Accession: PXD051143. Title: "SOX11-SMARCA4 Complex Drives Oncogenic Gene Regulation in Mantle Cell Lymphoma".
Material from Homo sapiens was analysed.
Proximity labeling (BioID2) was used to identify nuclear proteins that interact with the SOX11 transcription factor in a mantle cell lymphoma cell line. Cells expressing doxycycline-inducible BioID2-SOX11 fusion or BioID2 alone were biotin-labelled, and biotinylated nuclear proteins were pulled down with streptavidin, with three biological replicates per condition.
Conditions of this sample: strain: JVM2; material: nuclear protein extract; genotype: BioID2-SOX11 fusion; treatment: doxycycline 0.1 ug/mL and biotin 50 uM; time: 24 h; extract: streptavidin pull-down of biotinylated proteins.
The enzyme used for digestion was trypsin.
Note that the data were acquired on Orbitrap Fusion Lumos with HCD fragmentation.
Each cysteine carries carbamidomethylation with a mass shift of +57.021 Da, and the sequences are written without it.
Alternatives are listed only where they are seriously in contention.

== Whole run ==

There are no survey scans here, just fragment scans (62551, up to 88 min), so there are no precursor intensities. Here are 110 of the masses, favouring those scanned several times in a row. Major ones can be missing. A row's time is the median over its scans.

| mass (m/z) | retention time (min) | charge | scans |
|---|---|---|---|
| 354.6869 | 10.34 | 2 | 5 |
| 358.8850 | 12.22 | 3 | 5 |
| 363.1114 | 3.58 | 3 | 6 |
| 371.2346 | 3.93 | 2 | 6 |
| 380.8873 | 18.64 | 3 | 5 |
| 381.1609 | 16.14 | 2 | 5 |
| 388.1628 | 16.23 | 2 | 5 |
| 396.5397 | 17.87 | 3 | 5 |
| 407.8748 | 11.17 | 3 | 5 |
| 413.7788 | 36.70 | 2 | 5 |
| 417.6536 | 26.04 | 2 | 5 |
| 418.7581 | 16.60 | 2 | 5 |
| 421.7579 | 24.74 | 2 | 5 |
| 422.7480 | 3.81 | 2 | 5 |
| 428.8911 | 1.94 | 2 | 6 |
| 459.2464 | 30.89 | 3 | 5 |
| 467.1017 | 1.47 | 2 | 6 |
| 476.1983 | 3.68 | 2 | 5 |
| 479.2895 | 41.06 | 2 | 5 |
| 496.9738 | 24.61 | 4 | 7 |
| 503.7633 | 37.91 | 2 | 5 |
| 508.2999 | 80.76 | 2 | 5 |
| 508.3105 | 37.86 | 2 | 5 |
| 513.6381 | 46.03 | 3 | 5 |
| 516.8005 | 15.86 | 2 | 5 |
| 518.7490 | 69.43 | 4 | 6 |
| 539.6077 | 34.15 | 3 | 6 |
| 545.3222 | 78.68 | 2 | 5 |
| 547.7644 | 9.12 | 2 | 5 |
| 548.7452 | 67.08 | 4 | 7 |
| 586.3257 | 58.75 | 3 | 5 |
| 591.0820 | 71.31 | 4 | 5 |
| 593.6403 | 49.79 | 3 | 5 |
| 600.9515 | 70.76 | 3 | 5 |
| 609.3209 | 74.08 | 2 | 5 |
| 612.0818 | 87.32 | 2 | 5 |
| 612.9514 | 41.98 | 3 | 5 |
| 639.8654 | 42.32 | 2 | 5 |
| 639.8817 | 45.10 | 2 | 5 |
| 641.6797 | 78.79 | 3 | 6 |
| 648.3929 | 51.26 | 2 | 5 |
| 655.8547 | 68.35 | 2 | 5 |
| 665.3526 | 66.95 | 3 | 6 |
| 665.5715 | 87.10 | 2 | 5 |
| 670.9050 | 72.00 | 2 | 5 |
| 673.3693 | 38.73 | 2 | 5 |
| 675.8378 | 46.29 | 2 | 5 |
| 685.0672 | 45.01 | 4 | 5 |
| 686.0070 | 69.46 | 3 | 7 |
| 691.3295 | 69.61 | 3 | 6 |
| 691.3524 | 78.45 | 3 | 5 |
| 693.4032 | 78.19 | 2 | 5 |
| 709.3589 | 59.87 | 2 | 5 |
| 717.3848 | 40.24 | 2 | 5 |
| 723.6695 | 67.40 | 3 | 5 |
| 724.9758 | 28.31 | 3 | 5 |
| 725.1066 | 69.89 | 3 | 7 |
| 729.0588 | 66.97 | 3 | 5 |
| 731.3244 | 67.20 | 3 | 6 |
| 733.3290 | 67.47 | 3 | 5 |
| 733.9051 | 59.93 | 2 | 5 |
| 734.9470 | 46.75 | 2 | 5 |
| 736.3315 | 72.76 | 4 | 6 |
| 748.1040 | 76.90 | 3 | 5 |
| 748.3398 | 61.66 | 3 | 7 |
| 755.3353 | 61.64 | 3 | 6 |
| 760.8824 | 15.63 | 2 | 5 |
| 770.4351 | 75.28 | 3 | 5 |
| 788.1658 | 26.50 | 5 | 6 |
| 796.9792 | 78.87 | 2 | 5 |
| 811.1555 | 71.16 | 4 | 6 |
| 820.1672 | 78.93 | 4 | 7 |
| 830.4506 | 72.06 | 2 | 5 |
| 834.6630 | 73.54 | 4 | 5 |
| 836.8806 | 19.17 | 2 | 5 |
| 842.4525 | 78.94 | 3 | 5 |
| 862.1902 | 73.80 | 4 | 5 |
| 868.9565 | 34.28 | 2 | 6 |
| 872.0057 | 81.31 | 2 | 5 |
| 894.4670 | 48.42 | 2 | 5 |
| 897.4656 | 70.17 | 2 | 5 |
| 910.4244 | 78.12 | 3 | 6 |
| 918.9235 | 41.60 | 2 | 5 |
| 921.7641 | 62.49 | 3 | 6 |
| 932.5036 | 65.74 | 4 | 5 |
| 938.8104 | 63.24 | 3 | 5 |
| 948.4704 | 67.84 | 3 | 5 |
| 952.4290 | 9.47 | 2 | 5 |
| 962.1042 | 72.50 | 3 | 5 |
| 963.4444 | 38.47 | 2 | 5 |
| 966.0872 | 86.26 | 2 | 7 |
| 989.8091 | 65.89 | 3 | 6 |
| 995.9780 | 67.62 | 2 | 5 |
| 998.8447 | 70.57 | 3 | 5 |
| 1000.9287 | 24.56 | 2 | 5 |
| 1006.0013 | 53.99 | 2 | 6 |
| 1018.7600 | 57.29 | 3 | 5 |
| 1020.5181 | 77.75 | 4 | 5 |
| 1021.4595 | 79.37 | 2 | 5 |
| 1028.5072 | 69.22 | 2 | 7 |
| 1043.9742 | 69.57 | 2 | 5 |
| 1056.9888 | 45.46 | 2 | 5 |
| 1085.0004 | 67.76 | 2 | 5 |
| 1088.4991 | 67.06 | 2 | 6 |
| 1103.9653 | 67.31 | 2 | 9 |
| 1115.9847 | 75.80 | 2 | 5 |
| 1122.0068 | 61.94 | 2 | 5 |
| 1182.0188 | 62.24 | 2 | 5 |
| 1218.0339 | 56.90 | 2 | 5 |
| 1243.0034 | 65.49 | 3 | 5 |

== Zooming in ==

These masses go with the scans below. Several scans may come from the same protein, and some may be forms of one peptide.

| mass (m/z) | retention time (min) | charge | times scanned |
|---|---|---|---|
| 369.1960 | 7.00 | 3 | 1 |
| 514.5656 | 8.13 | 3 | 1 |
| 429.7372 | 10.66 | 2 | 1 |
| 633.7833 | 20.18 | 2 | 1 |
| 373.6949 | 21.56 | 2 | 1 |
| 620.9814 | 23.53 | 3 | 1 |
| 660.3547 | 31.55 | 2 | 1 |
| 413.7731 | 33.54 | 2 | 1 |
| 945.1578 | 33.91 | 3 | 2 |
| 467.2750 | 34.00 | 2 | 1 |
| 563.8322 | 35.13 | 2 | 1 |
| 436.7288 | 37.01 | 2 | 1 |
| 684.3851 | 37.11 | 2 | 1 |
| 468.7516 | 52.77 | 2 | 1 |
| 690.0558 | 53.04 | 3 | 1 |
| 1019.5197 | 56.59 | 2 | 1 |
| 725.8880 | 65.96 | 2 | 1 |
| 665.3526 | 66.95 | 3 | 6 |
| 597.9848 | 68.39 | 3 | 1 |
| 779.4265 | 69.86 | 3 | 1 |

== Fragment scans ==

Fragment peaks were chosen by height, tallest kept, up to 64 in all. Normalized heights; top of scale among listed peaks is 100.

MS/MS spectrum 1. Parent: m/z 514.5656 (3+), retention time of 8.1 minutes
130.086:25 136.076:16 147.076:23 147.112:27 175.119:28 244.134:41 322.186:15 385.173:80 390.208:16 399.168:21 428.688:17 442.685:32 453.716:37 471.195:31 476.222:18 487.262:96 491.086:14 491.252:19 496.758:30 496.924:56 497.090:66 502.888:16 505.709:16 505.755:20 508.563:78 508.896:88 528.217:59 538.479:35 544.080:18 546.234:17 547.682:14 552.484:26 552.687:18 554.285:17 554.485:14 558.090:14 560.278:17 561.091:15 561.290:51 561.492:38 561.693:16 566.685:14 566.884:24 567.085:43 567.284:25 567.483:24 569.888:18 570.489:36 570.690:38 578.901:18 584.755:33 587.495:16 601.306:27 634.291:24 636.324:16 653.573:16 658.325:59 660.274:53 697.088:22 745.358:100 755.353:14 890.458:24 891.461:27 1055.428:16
Proposed peptides: {"DRDWSHSGNPGASR": "99%"}
Protein: Non-structural maintenance of chromosomes element 3 homolog (NSMCE3, Q96MG7)
Fragment annotation:
745.358,y8
487.262,y5
508.896,p-H2O(3+)+i
508.563,p-H2O(3+)
658.325,y7
528.217,b9(2+)
660.274,b5
244.134,y5(2+)
442.685,b7(2+)
471.195,b8(2+)
175.119,y1
601.306,y6
399.168,b6(2+)
476.222,y10-H2O(2+)
1055.428,b9
390.208,y4

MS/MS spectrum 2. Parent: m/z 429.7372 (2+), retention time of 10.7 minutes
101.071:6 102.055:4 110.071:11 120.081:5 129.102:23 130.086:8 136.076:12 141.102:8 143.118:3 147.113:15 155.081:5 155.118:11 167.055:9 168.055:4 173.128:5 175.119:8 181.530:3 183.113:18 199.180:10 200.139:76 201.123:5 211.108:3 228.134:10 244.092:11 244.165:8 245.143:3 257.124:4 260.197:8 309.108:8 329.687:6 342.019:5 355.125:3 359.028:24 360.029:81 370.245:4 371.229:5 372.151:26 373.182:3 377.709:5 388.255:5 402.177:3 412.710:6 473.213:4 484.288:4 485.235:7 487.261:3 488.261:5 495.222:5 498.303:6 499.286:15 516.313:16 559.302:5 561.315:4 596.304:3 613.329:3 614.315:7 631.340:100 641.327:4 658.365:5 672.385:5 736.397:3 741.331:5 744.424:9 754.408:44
Proposed peptides: {"NIDQQIK": "99%"}
Protein: Pre-mRNA-splicing factor 38B (PRPF38B, Q5VTL8)
Fragment annotation:
631.340,y5
200.139,a2
372.151,internal DQQ
129.102,y1-H2O
516.313,y4
147.113,y1
499.286,y4-NH3
228.134,b2
744.424,y6
130.086,y1-NH3
260.197,y2
614.315,y5-NH3
485.235,internal IDQQ
498.303,y4-H2O
101.071,imm Q
371.229,y3-NH3
388.255,y3
370.245,y3-H2O
211.108,b2-NH3
613.329,y5-H2O

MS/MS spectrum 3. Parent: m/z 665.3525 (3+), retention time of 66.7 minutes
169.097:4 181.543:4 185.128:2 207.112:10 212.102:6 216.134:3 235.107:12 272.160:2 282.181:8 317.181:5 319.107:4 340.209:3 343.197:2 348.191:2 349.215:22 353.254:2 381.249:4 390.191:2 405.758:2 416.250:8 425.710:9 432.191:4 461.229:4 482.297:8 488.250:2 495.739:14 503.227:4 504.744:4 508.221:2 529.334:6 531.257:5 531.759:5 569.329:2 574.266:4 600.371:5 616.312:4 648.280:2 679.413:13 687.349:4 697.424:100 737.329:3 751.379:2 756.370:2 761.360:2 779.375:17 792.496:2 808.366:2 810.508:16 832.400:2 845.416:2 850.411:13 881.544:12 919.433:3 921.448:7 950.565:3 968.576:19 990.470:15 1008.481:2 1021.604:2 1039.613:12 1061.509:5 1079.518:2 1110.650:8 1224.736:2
Proposed peptides: no reliable match

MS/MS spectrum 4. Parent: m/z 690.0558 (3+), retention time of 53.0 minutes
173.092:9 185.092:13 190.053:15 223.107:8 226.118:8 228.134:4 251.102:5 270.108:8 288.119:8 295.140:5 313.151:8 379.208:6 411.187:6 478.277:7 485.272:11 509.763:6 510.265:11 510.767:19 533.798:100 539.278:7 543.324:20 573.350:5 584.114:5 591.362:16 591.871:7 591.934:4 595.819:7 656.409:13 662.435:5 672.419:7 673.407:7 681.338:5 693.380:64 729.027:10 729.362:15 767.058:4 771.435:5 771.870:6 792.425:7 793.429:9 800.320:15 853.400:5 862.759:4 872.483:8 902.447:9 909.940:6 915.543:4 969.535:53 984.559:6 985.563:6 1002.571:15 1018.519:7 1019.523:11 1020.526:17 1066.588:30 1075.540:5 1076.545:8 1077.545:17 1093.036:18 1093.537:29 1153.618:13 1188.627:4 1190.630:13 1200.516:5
Proposed peptides: {"QLHVLVPQSPPTDLPGLTR": "99%"}
Protein: Mediator of RNA polymerase II transcription subunit 26 (MED26, O95402)
Fragment annotation:
533.798,y10(2+)
969.535,y9
1066.588,y10
543.324,y5
591.362,b5
1002.571,b9
185.092,internal SP
656.409,y6
1153.618,y11
485.272,y9(2+)
872.483,y8
313.151,internal PQS
226.118,internal PQ
672.419,b6-H2O
478.277,b4
673.407,b6-NH3
985.563,b9-H2O+i
984.559,b9-H2O
379.208,b3
411.187,internal PPTD
771.435,y7
295.140,internal PQS-H2O
573.350,b5-H2O
915.543,b8

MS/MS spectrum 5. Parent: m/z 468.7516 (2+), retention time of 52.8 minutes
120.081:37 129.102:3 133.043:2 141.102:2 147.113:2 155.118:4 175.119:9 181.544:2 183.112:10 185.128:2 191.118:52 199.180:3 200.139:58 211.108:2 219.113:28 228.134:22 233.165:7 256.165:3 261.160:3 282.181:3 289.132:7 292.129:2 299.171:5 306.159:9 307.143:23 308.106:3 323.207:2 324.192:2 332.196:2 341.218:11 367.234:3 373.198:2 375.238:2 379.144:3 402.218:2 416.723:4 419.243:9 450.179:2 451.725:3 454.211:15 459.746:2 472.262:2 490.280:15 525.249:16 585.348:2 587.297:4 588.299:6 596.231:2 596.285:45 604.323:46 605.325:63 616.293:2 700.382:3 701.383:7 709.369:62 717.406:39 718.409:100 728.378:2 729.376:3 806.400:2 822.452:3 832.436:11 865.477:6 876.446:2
Proposed peptides: {"NLLAAFCK": "99%"}
Protein: Cohesin subunit SA-2 (STAG2, Q8N3U4)
Fragment annotation:
709.369,y6
200.139,a2
596.285,y5
120.081,imm F
307.143,y2
228.134,b2
525.249,y4
454.211,y3
341.218,b3
289.132,y2-H2O
129.102,y1-H2O
822.452,y7
256.165,internal LAA
379.144,internal AFC
211.108,b2-NH3
450.179,internal AAFC
133.043,imm C(cam)
324.192,b3-NH3
147.113,y1
459.746,p-H2O(2+)
323.207,b3-H2O
Probable second peptide in the scan: AFLNAIMR (2+), giving y1 175.119, b2 219.113, y2 306.159, b3 332.196, y3 419.243, y4 490.280, y5 604.323, y6 717.406

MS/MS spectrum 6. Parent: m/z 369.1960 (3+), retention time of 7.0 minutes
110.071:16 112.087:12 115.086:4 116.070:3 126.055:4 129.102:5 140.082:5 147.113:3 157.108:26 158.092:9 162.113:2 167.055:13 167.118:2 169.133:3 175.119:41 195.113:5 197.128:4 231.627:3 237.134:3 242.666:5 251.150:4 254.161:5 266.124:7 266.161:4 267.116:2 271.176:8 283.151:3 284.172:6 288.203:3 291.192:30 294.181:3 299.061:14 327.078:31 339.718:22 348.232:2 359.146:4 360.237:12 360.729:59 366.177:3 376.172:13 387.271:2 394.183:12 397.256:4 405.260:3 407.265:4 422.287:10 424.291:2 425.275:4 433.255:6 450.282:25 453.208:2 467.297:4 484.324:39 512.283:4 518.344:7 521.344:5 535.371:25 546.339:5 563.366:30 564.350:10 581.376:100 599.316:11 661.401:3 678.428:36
Proposed peptides: {"HQQLSDLHK": "90%"}
Protein: RNA-binding protein 5 (RBM5, P52756) (or a close relative)
Fragment annotation:
110.071,imm H
376.172,b3-H2O
394.183,b3
599.316,y5
266.124,b2
284.172,y2
129.102,y1-H2O
512.283,y4
397.256,y3
266.161,y2-H2O
147.113,y1

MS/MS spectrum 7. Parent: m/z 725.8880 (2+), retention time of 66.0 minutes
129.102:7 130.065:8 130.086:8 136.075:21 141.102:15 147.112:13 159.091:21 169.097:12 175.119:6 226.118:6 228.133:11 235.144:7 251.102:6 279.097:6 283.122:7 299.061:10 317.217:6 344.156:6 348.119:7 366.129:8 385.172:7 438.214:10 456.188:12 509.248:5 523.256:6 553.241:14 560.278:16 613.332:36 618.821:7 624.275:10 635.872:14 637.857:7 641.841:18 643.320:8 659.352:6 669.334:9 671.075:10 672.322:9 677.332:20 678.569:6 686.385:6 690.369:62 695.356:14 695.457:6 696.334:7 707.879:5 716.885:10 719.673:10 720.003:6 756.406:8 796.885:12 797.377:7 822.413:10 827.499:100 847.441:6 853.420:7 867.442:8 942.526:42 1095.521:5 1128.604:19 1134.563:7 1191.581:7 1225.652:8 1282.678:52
Proposed peptides: {"APGPWDPLASAAGLK": "99%"}
Protein: DnaJ homolog subfamily B member 6 (DNAJB6, O75190)
Fragment annotation:
827.499,y9
690.369,y14(2+)
1282.678,y13
942.526,y10
613.332,y12(2+)
159.091,imm W
1128.604,y11
641.841,y13(2+)
141.102,a2
553.241,internal PGPWD
147.112,y1
169.097,b2
456.188,internal GPWD
624.275,b6
716.885,p-H2O(2+)
438.214,internal PGPW
1225.652,y12
130.086,y1-NH3
1191.581,b13
129.102,y1-H2O
1134.563,b12
317.217,y3
226.118,b3
509.248,b5

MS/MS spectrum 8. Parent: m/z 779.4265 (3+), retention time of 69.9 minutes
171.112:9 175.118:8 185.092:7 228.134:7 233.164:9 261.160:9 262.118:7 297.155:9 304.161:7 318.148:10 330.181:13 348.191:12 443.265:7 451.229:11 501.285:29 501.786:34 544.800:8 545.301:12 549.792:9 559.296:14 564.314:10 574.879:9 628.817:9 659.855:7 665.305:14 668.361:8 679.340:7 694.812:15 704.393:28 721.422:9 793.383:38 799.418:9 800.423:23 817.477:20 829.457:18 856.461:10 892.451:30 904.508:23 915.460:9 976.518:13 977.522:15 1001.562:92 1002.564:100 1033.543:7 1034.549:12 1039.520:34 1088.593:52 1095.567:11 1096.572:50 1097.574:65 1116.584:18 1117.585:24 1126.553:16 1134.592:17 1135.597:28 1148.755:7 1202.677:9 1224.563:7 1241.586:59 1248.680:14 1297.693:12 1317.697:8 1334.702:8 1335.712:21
Proposed peptides: not identified

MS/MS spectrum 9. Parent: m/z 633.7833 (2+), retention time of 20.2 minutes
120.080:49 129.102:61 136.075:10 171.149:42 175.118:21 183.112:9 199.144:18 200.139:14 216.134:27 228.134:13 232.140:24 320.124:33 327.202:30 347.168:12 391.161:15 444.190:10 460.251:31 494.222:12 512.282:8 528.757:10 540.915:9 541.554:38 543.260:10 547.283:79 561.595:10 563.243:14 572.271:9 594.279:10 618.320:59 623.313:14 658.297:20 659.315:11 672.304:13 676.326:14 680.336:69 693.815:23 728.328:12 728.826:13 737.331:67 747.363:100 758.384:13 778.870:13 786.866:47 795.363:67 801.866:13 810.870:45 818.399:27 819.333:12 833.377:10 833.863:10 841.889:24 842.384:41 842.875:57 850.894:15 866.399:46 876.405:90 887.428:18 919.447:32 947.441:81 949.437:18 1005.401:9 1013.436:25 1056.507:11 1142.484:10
Proposed peptides: {"DGFAEEAPSTSR": "99%"}
Protein: Non-structural maintenance of chromosomes element 3 homolog (NSMCE3, Q96MG7)
Fragment annotation:
747.363,y7
876.405,y8
947.441,y9
547.283,y5
618.320,y6
120.080,imm F
320.124,b3
175.118,y1
391.161,b4
Probable second peptide in the scan: SKPGAAM[Oxidation]VEM[Oxidation]ADGYAVDR (3+), giving b2 216.134, y4 460.251, b6 512.282, y5 623.313, b7 659.315, y6 680.336, b8 758.384, y7 795.363, y8 866.399, b9 887.428, y9 1013.436, y10 1142.484

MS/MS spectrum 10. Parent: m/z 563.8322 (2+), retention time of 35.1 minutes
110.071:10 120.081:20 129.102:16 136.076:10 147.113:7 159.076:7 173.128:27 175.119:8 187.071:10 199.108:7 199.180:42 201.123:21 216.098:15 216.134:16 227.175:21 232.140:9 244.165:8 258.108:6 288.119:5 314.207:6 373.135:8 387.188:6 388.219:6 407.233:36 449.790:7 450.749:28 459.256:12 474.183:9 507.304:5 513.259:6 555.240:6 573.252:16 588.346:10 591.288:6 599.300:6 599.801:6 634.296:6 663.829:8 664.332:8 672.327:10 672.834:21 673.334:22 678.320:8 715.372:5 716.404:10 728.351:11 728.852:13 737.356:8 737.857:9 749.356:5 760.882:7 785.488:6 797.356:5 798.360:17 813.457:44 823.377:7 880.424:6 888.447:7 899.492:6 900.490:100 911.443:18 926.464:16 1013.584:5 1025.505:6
Proposed peptides: {"LISPQNLSVR": "99%"}
Protein: Probable helicase senataxin (SETX, Q7Z333)
Fragment annotation:
900.490,y8
813.457,y7
199.180,a2
407.233,y7(2+)
450.749,y8(2+)
227.175,b2
588.346,y5
716.404,y6
175.119,y1
314.207,b3

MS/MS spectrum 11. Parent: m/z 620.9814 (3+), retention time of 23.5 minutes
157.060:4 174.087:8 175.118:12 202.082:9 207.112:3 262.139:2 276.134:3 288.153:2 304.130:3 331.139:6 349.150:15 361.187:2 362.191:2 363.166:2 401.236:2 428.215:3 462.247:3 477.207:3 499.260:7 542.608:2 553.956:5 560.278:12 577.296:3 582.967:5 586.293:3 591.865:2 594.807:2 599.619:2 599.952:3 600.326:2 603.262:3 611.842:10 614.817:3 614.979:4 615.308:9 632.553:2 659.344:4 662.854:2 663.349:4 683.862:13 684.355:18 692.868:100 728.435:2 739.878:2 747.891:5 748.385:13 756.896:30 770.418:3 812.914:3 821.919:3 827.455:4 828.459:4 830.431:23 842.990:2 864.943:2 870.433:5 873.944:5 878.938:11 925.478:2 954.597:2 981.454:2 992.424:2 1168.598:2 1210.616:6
Proposed peptides: {"NSFQPVNSLREEERR": "90%"}
Protein: RNA-binding protein 5 (RBM5, P52756)
Fragment annotation:
692.868,y11(2+)
756.896,y12(2+)
830.431,y13(2+)
684.355,y11-NH3(2+)
349.150,b3
748.385,y12-NH3(2+)
683.862,y11-H2O(2+)
175.118,y1
202.082,b2
615.308,p-NH3(3+)
174.087,a2
331.139,b3-H2O
582.967,y14(3+)
747.891,y12-H2O(2+)
553.956,y13(3+)
873.944,y14(2+)
614.979,p-H2O(3+)
586.293,y9-NH3(2+)
821.919,y13-NH3(2+)
276.134,internal FQ
477.207,b4
594.807,y9(2+)
363.166,internal SFQ
864.943,y14-H2O(2+)

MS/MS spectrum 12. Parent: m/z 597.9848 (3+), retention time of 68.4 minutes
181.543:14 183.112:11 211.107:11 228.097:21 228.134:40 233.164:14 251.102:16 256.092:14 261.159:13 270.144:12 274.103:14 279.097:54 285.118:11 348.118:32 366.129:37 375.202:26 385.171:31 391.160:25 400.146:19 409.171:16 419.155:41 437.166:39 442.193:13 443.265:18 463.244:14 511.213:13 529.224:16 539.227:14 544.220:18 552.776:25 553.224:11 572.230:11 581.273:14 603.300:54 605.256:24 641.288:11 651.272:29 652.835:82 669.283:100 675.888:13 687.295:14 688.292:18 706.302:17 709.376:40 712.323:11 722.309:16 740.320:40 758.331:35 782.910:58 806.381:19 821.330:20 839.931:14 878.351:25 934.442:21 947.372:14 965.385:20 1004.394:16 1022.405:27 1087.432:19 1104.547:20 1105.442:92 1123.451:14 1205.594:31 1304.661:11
Proposed peptides: {"LNFIVTGLQDIDKCR": "99%"}
Protein: Mediator of RNA polymerase II transcription subunit 10 (MED10, Q9BTT4)
Fragment annotation:
652.835,y11(2+)
782.910,y13(2+)
603.300,y10(2+)
228.134,b2
709.376,y12(2+)
1205.594,y10
375.202,b3
552.776,y9(2+)
934.442,y7
1104.547,y9
806.381,y6
463.244,y3
839.931,y14(2+)
1304.661,y11
211.107,b2-NH3

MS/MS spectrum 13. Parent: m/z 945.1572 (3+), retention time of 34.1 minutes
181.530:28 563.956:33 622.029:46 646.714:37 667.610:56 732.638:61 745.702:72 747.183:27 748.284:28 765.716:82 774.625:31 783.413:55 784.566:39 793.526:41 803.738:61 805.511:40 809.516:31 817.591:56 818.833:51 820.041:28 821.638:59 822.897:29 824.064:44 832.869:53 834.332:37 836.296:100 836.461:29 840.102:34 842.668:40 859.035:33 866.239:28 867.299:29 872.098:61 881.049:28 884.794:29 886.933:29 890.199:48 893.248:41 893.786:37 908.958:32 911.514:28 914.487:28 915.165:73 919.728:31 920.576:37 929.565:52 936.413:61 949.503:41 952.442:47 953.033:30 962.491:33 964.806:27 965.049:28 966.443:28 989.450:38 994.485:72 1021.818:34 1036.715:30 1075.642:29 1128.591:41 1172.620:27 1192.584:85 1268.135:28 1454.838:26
Proposed peptides: {"LSVGSVTSRPSTPTLGTPTPQTM[Oxidation]SVSTK": "30%"}
Protein: Transcription initiation factor TFIID subunit 9 (TAF9, Q16594), if the peptide is right
Fragment annotation:
1192.584,y11
994.485,y9
1128.591,y11-CH4SO
822.897,y16-NH3(2+)
1172.620,b12

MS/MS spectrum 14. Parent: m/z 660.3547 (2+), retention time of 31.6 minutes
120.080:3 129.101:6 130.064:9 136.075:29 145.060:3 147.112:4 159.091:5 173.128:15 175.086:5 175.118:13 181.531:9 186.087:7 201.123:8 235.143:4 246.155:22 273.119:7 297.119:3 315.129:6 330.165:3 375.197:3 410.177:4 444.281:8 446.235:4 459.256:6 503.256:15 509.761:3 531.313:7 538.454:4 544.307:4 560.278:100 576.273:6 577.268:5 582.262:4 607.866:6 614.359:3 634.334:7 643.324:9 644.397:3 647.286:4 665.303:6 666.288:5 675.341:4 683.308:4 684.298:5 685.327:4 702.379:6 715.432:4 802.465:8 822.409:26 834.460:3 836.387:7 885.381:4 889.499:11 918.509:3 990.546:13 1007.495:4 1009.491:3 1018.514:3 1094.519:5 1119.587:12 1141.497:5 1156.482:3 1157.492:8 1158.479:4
Proposed peptides: {"SLETSSALSPSLK": "99%"}
Protein: Probable helicase senataxin (SETX, Q7Z333)
Fragment annotation:
173.128,a2
990.546,y10
1119.587,y11
889.499,y9
201.123,b2
444.281,y4
802.465,y8
531.313,y5
129.101,y1-H2O
147.112,y1
715.432,y7
330.165,b3
644.397,y6

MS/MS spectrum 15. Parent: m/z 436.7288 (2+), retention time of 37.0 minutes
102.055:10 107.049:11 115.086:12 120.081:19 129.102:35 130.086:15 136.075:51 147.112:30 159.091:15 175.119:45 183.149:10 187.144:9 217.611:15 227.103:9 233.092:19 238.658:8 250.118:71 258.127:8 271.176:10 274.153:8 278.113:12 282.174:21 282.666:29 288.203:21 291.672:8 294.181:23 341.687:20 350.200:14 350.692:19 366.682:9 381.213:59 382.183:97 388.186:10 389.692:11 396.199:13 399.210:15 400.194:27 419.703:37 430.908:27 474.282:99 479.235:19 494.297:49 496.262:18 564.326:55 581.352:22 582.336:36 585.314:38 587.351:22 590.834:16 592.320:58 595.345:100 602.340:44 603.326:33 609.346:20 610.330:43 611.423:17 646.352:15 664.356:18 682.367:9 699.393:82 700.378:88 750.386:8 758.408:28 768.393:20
Proposed peptides: {"NYTLSFK": "99%"}
Protein: UPF0711 protein C18orf21 (C18orf21, Q32NC0)
Fragment annotation:
595.345,y5
250.118,a2
381.213,y3
136.075,imm Y
494.297,y4
129.102,y1-H2O
147.112,y1
758.408,y6
294.181,y2
120.081,imm F
130.086,y1-NH3
278.113,b2
Probable second peptide in the scan: GRGQPLPWELR (3+), giving y1 175.119, y2 288.203, b4 399.210, b5 496.262, y4 603.326, b6 609.346, y5 700.378

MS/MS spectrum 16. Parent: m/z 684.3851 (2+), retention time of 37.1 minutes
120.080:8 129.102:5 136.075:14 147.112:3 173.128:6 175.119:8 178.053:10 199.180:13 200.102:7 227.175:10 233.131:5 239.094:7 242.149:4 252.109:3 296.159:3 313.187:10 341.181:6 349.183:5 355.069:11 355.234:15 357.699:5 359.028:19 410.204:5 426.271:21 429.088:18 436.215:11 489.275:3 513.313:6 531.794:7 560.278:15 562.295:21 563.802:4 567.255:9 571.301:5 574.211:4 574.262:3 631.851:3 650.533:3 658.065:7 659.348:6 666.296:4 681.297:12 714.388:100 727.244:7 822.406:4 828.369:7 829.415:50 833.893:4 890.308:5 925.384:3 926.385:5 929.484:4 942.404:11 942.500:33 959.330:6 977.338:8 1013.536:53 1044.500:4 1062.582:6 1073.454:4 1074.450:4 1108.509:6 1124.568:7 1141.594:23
Proposed peptides: {"LLQAIDPQSNIR": "99%"}
Protein: Mediator of RNA polymerase II transcription subunit 26 (MED26, O95402)
Fragment annotation:
714.388,y6
1013.536,y9
829.415,y7
942.500,y8
1141.594,y10
562.295,y10-H2O(2+)
426.271,b4
355.234,b3
199.180,a2
227.175,b2
313.187,internal LQA
175.119,y1
200.102,internal QA
1124.568,y10-NH3
357.699,y6(2+)
349.183,y6-NH3(2+)
571.301,y10(2+)
242.149,internal LQ
489.275,y4

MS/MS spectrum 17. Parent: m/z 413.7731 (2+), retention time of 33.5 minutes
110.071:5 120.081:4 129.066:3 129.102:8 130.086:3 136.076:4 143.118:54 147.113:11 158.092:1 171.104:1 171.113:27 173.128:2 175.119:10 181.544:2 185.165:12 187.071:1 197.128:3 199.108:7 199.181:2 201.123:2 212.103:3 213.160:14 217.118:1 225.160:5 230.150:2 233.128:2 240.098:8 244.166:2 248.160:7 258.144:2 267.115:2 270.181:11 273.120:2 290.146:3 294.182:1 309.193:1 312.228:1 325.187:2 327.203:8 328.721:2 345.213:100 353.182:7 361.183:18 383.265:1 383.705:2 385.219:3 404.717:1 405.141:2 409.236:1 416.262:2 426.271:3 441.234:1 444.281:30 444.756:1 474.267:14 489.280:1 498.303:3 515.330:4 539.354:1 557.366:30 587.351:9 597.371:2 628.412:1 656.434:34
Proposed peptides: {"GLVLVPTK": "99%"}
Protein: Probable ATP-dependent RNA helicase DDX56 (DDX56, Q9NY93)
Fragment annotation:
345.213,y3
143.118,a2
656.434,y6
557.366,y5
444.281,y4
171.113,b2
213.160,internal LV
185.165,internal LV-CO
147.113,y1
270.181,b3
327.203,y3-H2O
129.102,y1-H2O
248.160,y2
199.108,internal PT
130.086,y1-NH3
197.128,internal VP
426.271,y4-H2O
328.721,y6(2+)
230.150,y2-H2O
312.228,internal VLV
539.354,y5-H2O
383.265,b4

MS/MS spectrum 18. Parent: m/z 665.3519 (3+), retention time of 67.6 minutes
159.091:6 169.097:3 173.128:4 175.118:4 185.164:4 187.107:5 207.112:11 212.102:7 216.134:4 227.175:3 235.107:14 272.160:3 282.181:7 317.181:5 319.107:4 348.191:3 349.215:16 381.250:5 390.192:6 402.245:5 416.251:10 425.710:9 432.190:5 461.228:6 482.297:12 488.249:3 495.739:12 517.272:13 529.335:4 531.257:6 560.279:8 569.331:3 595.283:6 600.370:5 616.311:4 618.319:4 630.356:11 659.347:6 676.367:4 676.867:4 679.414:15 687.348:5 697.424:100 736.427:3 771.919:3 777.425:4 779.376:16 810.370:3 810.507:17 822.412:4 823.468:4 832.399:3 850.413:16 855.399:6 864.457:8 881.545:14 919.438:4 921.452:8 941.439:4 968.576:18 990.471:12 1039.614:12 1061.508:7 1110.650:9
Proposed peptides: no confident match

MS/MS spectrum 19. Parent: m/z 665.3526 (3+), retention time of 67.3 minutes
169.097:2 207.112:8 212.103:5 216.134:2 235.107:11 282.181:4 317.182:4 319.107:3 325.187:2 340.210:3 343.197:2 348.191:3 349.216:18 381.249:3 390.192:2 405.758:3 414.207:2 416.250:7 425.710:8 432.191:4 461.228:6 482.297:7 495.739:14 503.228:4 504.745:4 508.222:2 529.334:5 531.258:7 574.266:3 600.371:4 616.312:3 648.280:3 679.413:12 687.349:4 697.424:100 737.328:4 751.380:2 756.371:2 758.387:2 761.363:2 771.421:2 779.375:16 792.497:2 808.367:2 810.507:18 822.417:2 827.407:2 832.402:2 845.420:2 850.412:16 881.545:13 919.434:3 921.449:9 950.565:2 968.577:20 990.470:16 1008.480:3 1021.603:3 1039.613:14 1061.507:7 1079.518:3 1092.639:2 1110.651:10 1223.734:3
Proposed peptides: not identified

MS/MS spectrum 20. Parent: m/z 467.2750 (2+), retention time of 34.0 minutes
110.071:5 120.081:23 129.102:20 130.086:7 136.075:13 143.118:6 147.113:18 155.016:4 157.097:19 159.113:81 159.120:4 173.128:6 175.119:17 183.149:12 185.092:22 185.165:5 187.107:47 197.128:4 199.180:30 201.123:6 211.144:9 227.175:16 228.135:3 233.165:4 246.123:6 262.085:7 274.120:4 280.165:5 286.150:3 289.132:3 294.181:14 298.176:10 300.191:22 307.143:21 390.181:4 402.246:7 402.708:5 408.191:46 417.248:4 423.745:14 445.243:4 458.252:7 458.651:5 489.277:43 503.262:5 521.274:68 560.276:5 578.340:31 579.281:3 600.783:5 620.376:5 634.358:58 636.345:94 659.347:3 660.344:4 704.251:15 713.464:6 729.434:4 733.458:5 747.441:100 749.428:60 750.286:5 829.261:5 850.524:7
Proposed peptides: {"SVLLITCK": "99%"}
Protein: UPF0711 protein C18orf21 (C18orf21, Q32NC0)
Fragment annotation:
747.441,y6
159.113,a2
521.274,y4
634.358,y5
187.107,b2
408.191,y3
199.180,internal LL-CO
300.191,b3
307.143,y2
129.102,y1-H2O
147.113,y1
227.175,internal LL
262.085,internal TC
130.086,y1-NH3
503.262,y4-H2O
729.434,y6-H2O
390.181,y3-H2O
289.132,y2-H2O
Probable second peptide in the scan: SPLFSVQR (2+), giving y1 175.119, b2 185.092, b3 298.176, y3 402.246, b4 445.243, y4 489.277, y5 636.345, y6 749.428

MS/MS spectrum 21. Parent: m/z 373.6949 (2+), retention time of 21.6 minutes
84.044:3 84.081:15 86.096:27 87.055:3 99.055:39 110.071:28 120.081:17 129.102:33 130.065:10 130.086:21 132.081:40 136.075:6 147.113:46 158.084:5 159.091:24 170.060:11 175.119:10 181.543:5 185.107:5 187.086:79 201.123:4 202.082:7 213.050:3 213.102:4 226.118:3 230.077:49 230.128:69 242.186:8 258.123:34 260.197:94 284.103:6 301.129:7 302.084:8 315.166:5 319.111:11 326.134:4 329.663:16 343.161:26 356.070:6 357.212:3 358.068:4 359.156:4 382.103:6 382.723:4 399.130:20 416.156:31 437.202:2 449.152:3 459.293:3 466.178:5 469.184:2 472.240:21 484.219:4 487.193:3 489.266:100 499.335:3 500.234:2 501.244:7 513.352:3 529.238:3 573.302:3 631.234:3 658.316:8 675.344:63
Proposed peptides: not identified

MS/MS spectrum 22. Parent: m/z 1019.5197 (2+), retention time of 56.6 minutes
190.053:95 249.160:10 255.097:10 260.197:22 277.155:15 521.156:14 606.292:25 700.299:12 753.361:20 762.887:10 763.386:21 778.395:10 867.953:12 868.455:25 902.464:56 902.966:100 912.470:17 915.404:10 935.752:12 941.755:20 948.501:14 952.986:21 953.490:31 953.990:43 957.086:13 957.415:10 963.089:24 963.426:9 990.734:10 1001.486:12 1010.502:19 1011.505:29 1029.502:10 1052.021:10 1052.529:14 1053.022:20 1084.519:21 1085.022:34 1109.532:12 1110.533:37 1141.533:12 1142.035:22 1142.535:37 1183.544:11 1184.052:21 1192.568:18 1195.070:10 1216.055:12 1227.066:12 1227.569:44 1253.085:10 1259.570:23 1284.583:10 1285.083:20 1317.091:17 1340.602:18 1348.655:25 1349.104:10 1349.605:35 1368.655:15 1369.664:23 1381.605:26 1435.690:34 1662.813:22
Proposed peptides: {"YLVGGLSGVDEGLSSTENLK": "90%"}
Protein: Testis-expressed protein 10 (TEX10, Q9NXF1)
Fragment annotation:
1435.690,y14
1348.655,y13
1662.813,y17
260.197,y2
1192.568,y11
277.155,b2
948.501,y9
249.160,a2
778.395,y7

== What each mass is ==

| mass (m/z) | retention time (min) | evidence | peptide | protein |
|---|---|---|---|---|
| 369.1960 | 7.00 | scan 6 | HQQLSDLHK | RBM5 (or a close relative) |
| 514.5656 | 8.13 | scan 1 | DRDWSHSGNPGASR | NSMCE3 |
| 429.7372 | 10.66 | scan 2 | NIDQQIK | PRPF38B |
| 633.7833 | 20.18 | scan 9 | DGFAEEAPSTSR | NSMCE3 |
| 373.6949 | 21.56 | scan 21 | unknown | - |
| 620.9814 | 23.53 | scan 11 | NSFQPVNSLREEERR | RBM5 |
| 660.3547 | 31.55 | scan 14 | SLETSSALSPSLK | SETX |
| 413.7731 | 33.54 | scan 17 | GLVLVPTK | DDX56 |
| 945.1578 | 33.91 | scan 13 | LSVGSVTSRPSTPTLGTPTPQTM[Oxidation]SVSTK (only a guess) | TAF9, if the peptide is right |
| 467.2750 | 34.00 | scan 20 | SVLLITCK | C18orf21 |
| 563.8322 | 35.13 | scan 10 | LISPQNLSVR | SETX |
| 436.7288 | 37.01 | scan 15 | NYTLSFK | C18orf21 |
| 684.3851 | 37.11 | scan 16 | LLQAIDPQSNIR | MED26 |
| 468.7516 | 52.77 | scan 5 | NLLAAFCK | STAG2 |
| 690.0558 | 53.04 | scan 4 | QLHVLVPQSPPTDLPGLTR | MED26 |
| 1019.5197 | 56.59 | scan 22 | YLVGGLSGVDEGLSSTENLK | TEX10 |
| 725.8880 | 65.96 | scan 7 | APGPWDPLASAAGLK | DNAJB6 |
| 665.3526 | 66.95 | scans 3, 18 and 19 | unknown | - |
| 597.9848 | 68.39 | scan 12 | LNFIVTGLQDIDKCR | MED10 |
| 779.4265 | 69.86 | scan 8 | unknown | - |

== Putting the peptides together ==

- Scans 1 and 9: 2 peptides of Non-structural maintenance of chromosomes element 3 homolog (NSMCE3, Q96MG7). These scans cover residues 18-31 and 41-52 of its 304 residues.
- Scans 4 and 16: 2 peptides of Mediator of RNA polymerase II transcription subunit 26 (MED26, O95402). These scans cover residues 15-26 and 527-545 of its 600 residues.
- Scans 6 and 11: 2 peptides of RNA-binding protein 5 (RBM5, P52756). These scans cover residues 560-574 and 665-673 of its 815 residues. 1 of the peptides could also come from a close relative.
- Scans 10 and 14: 2 peptides of Probable helicase senataxin (SETX, Q7Z333). These scans cover residues 1328-1337 and 1613-1625 of its 2677 residues.
- Scans 15 and 20: 2 peptides of UPF0711 protein C18orf21 (C18orf21, Q32NC0). These scans cover residues 79-85 and 98-105 of its 220 residues.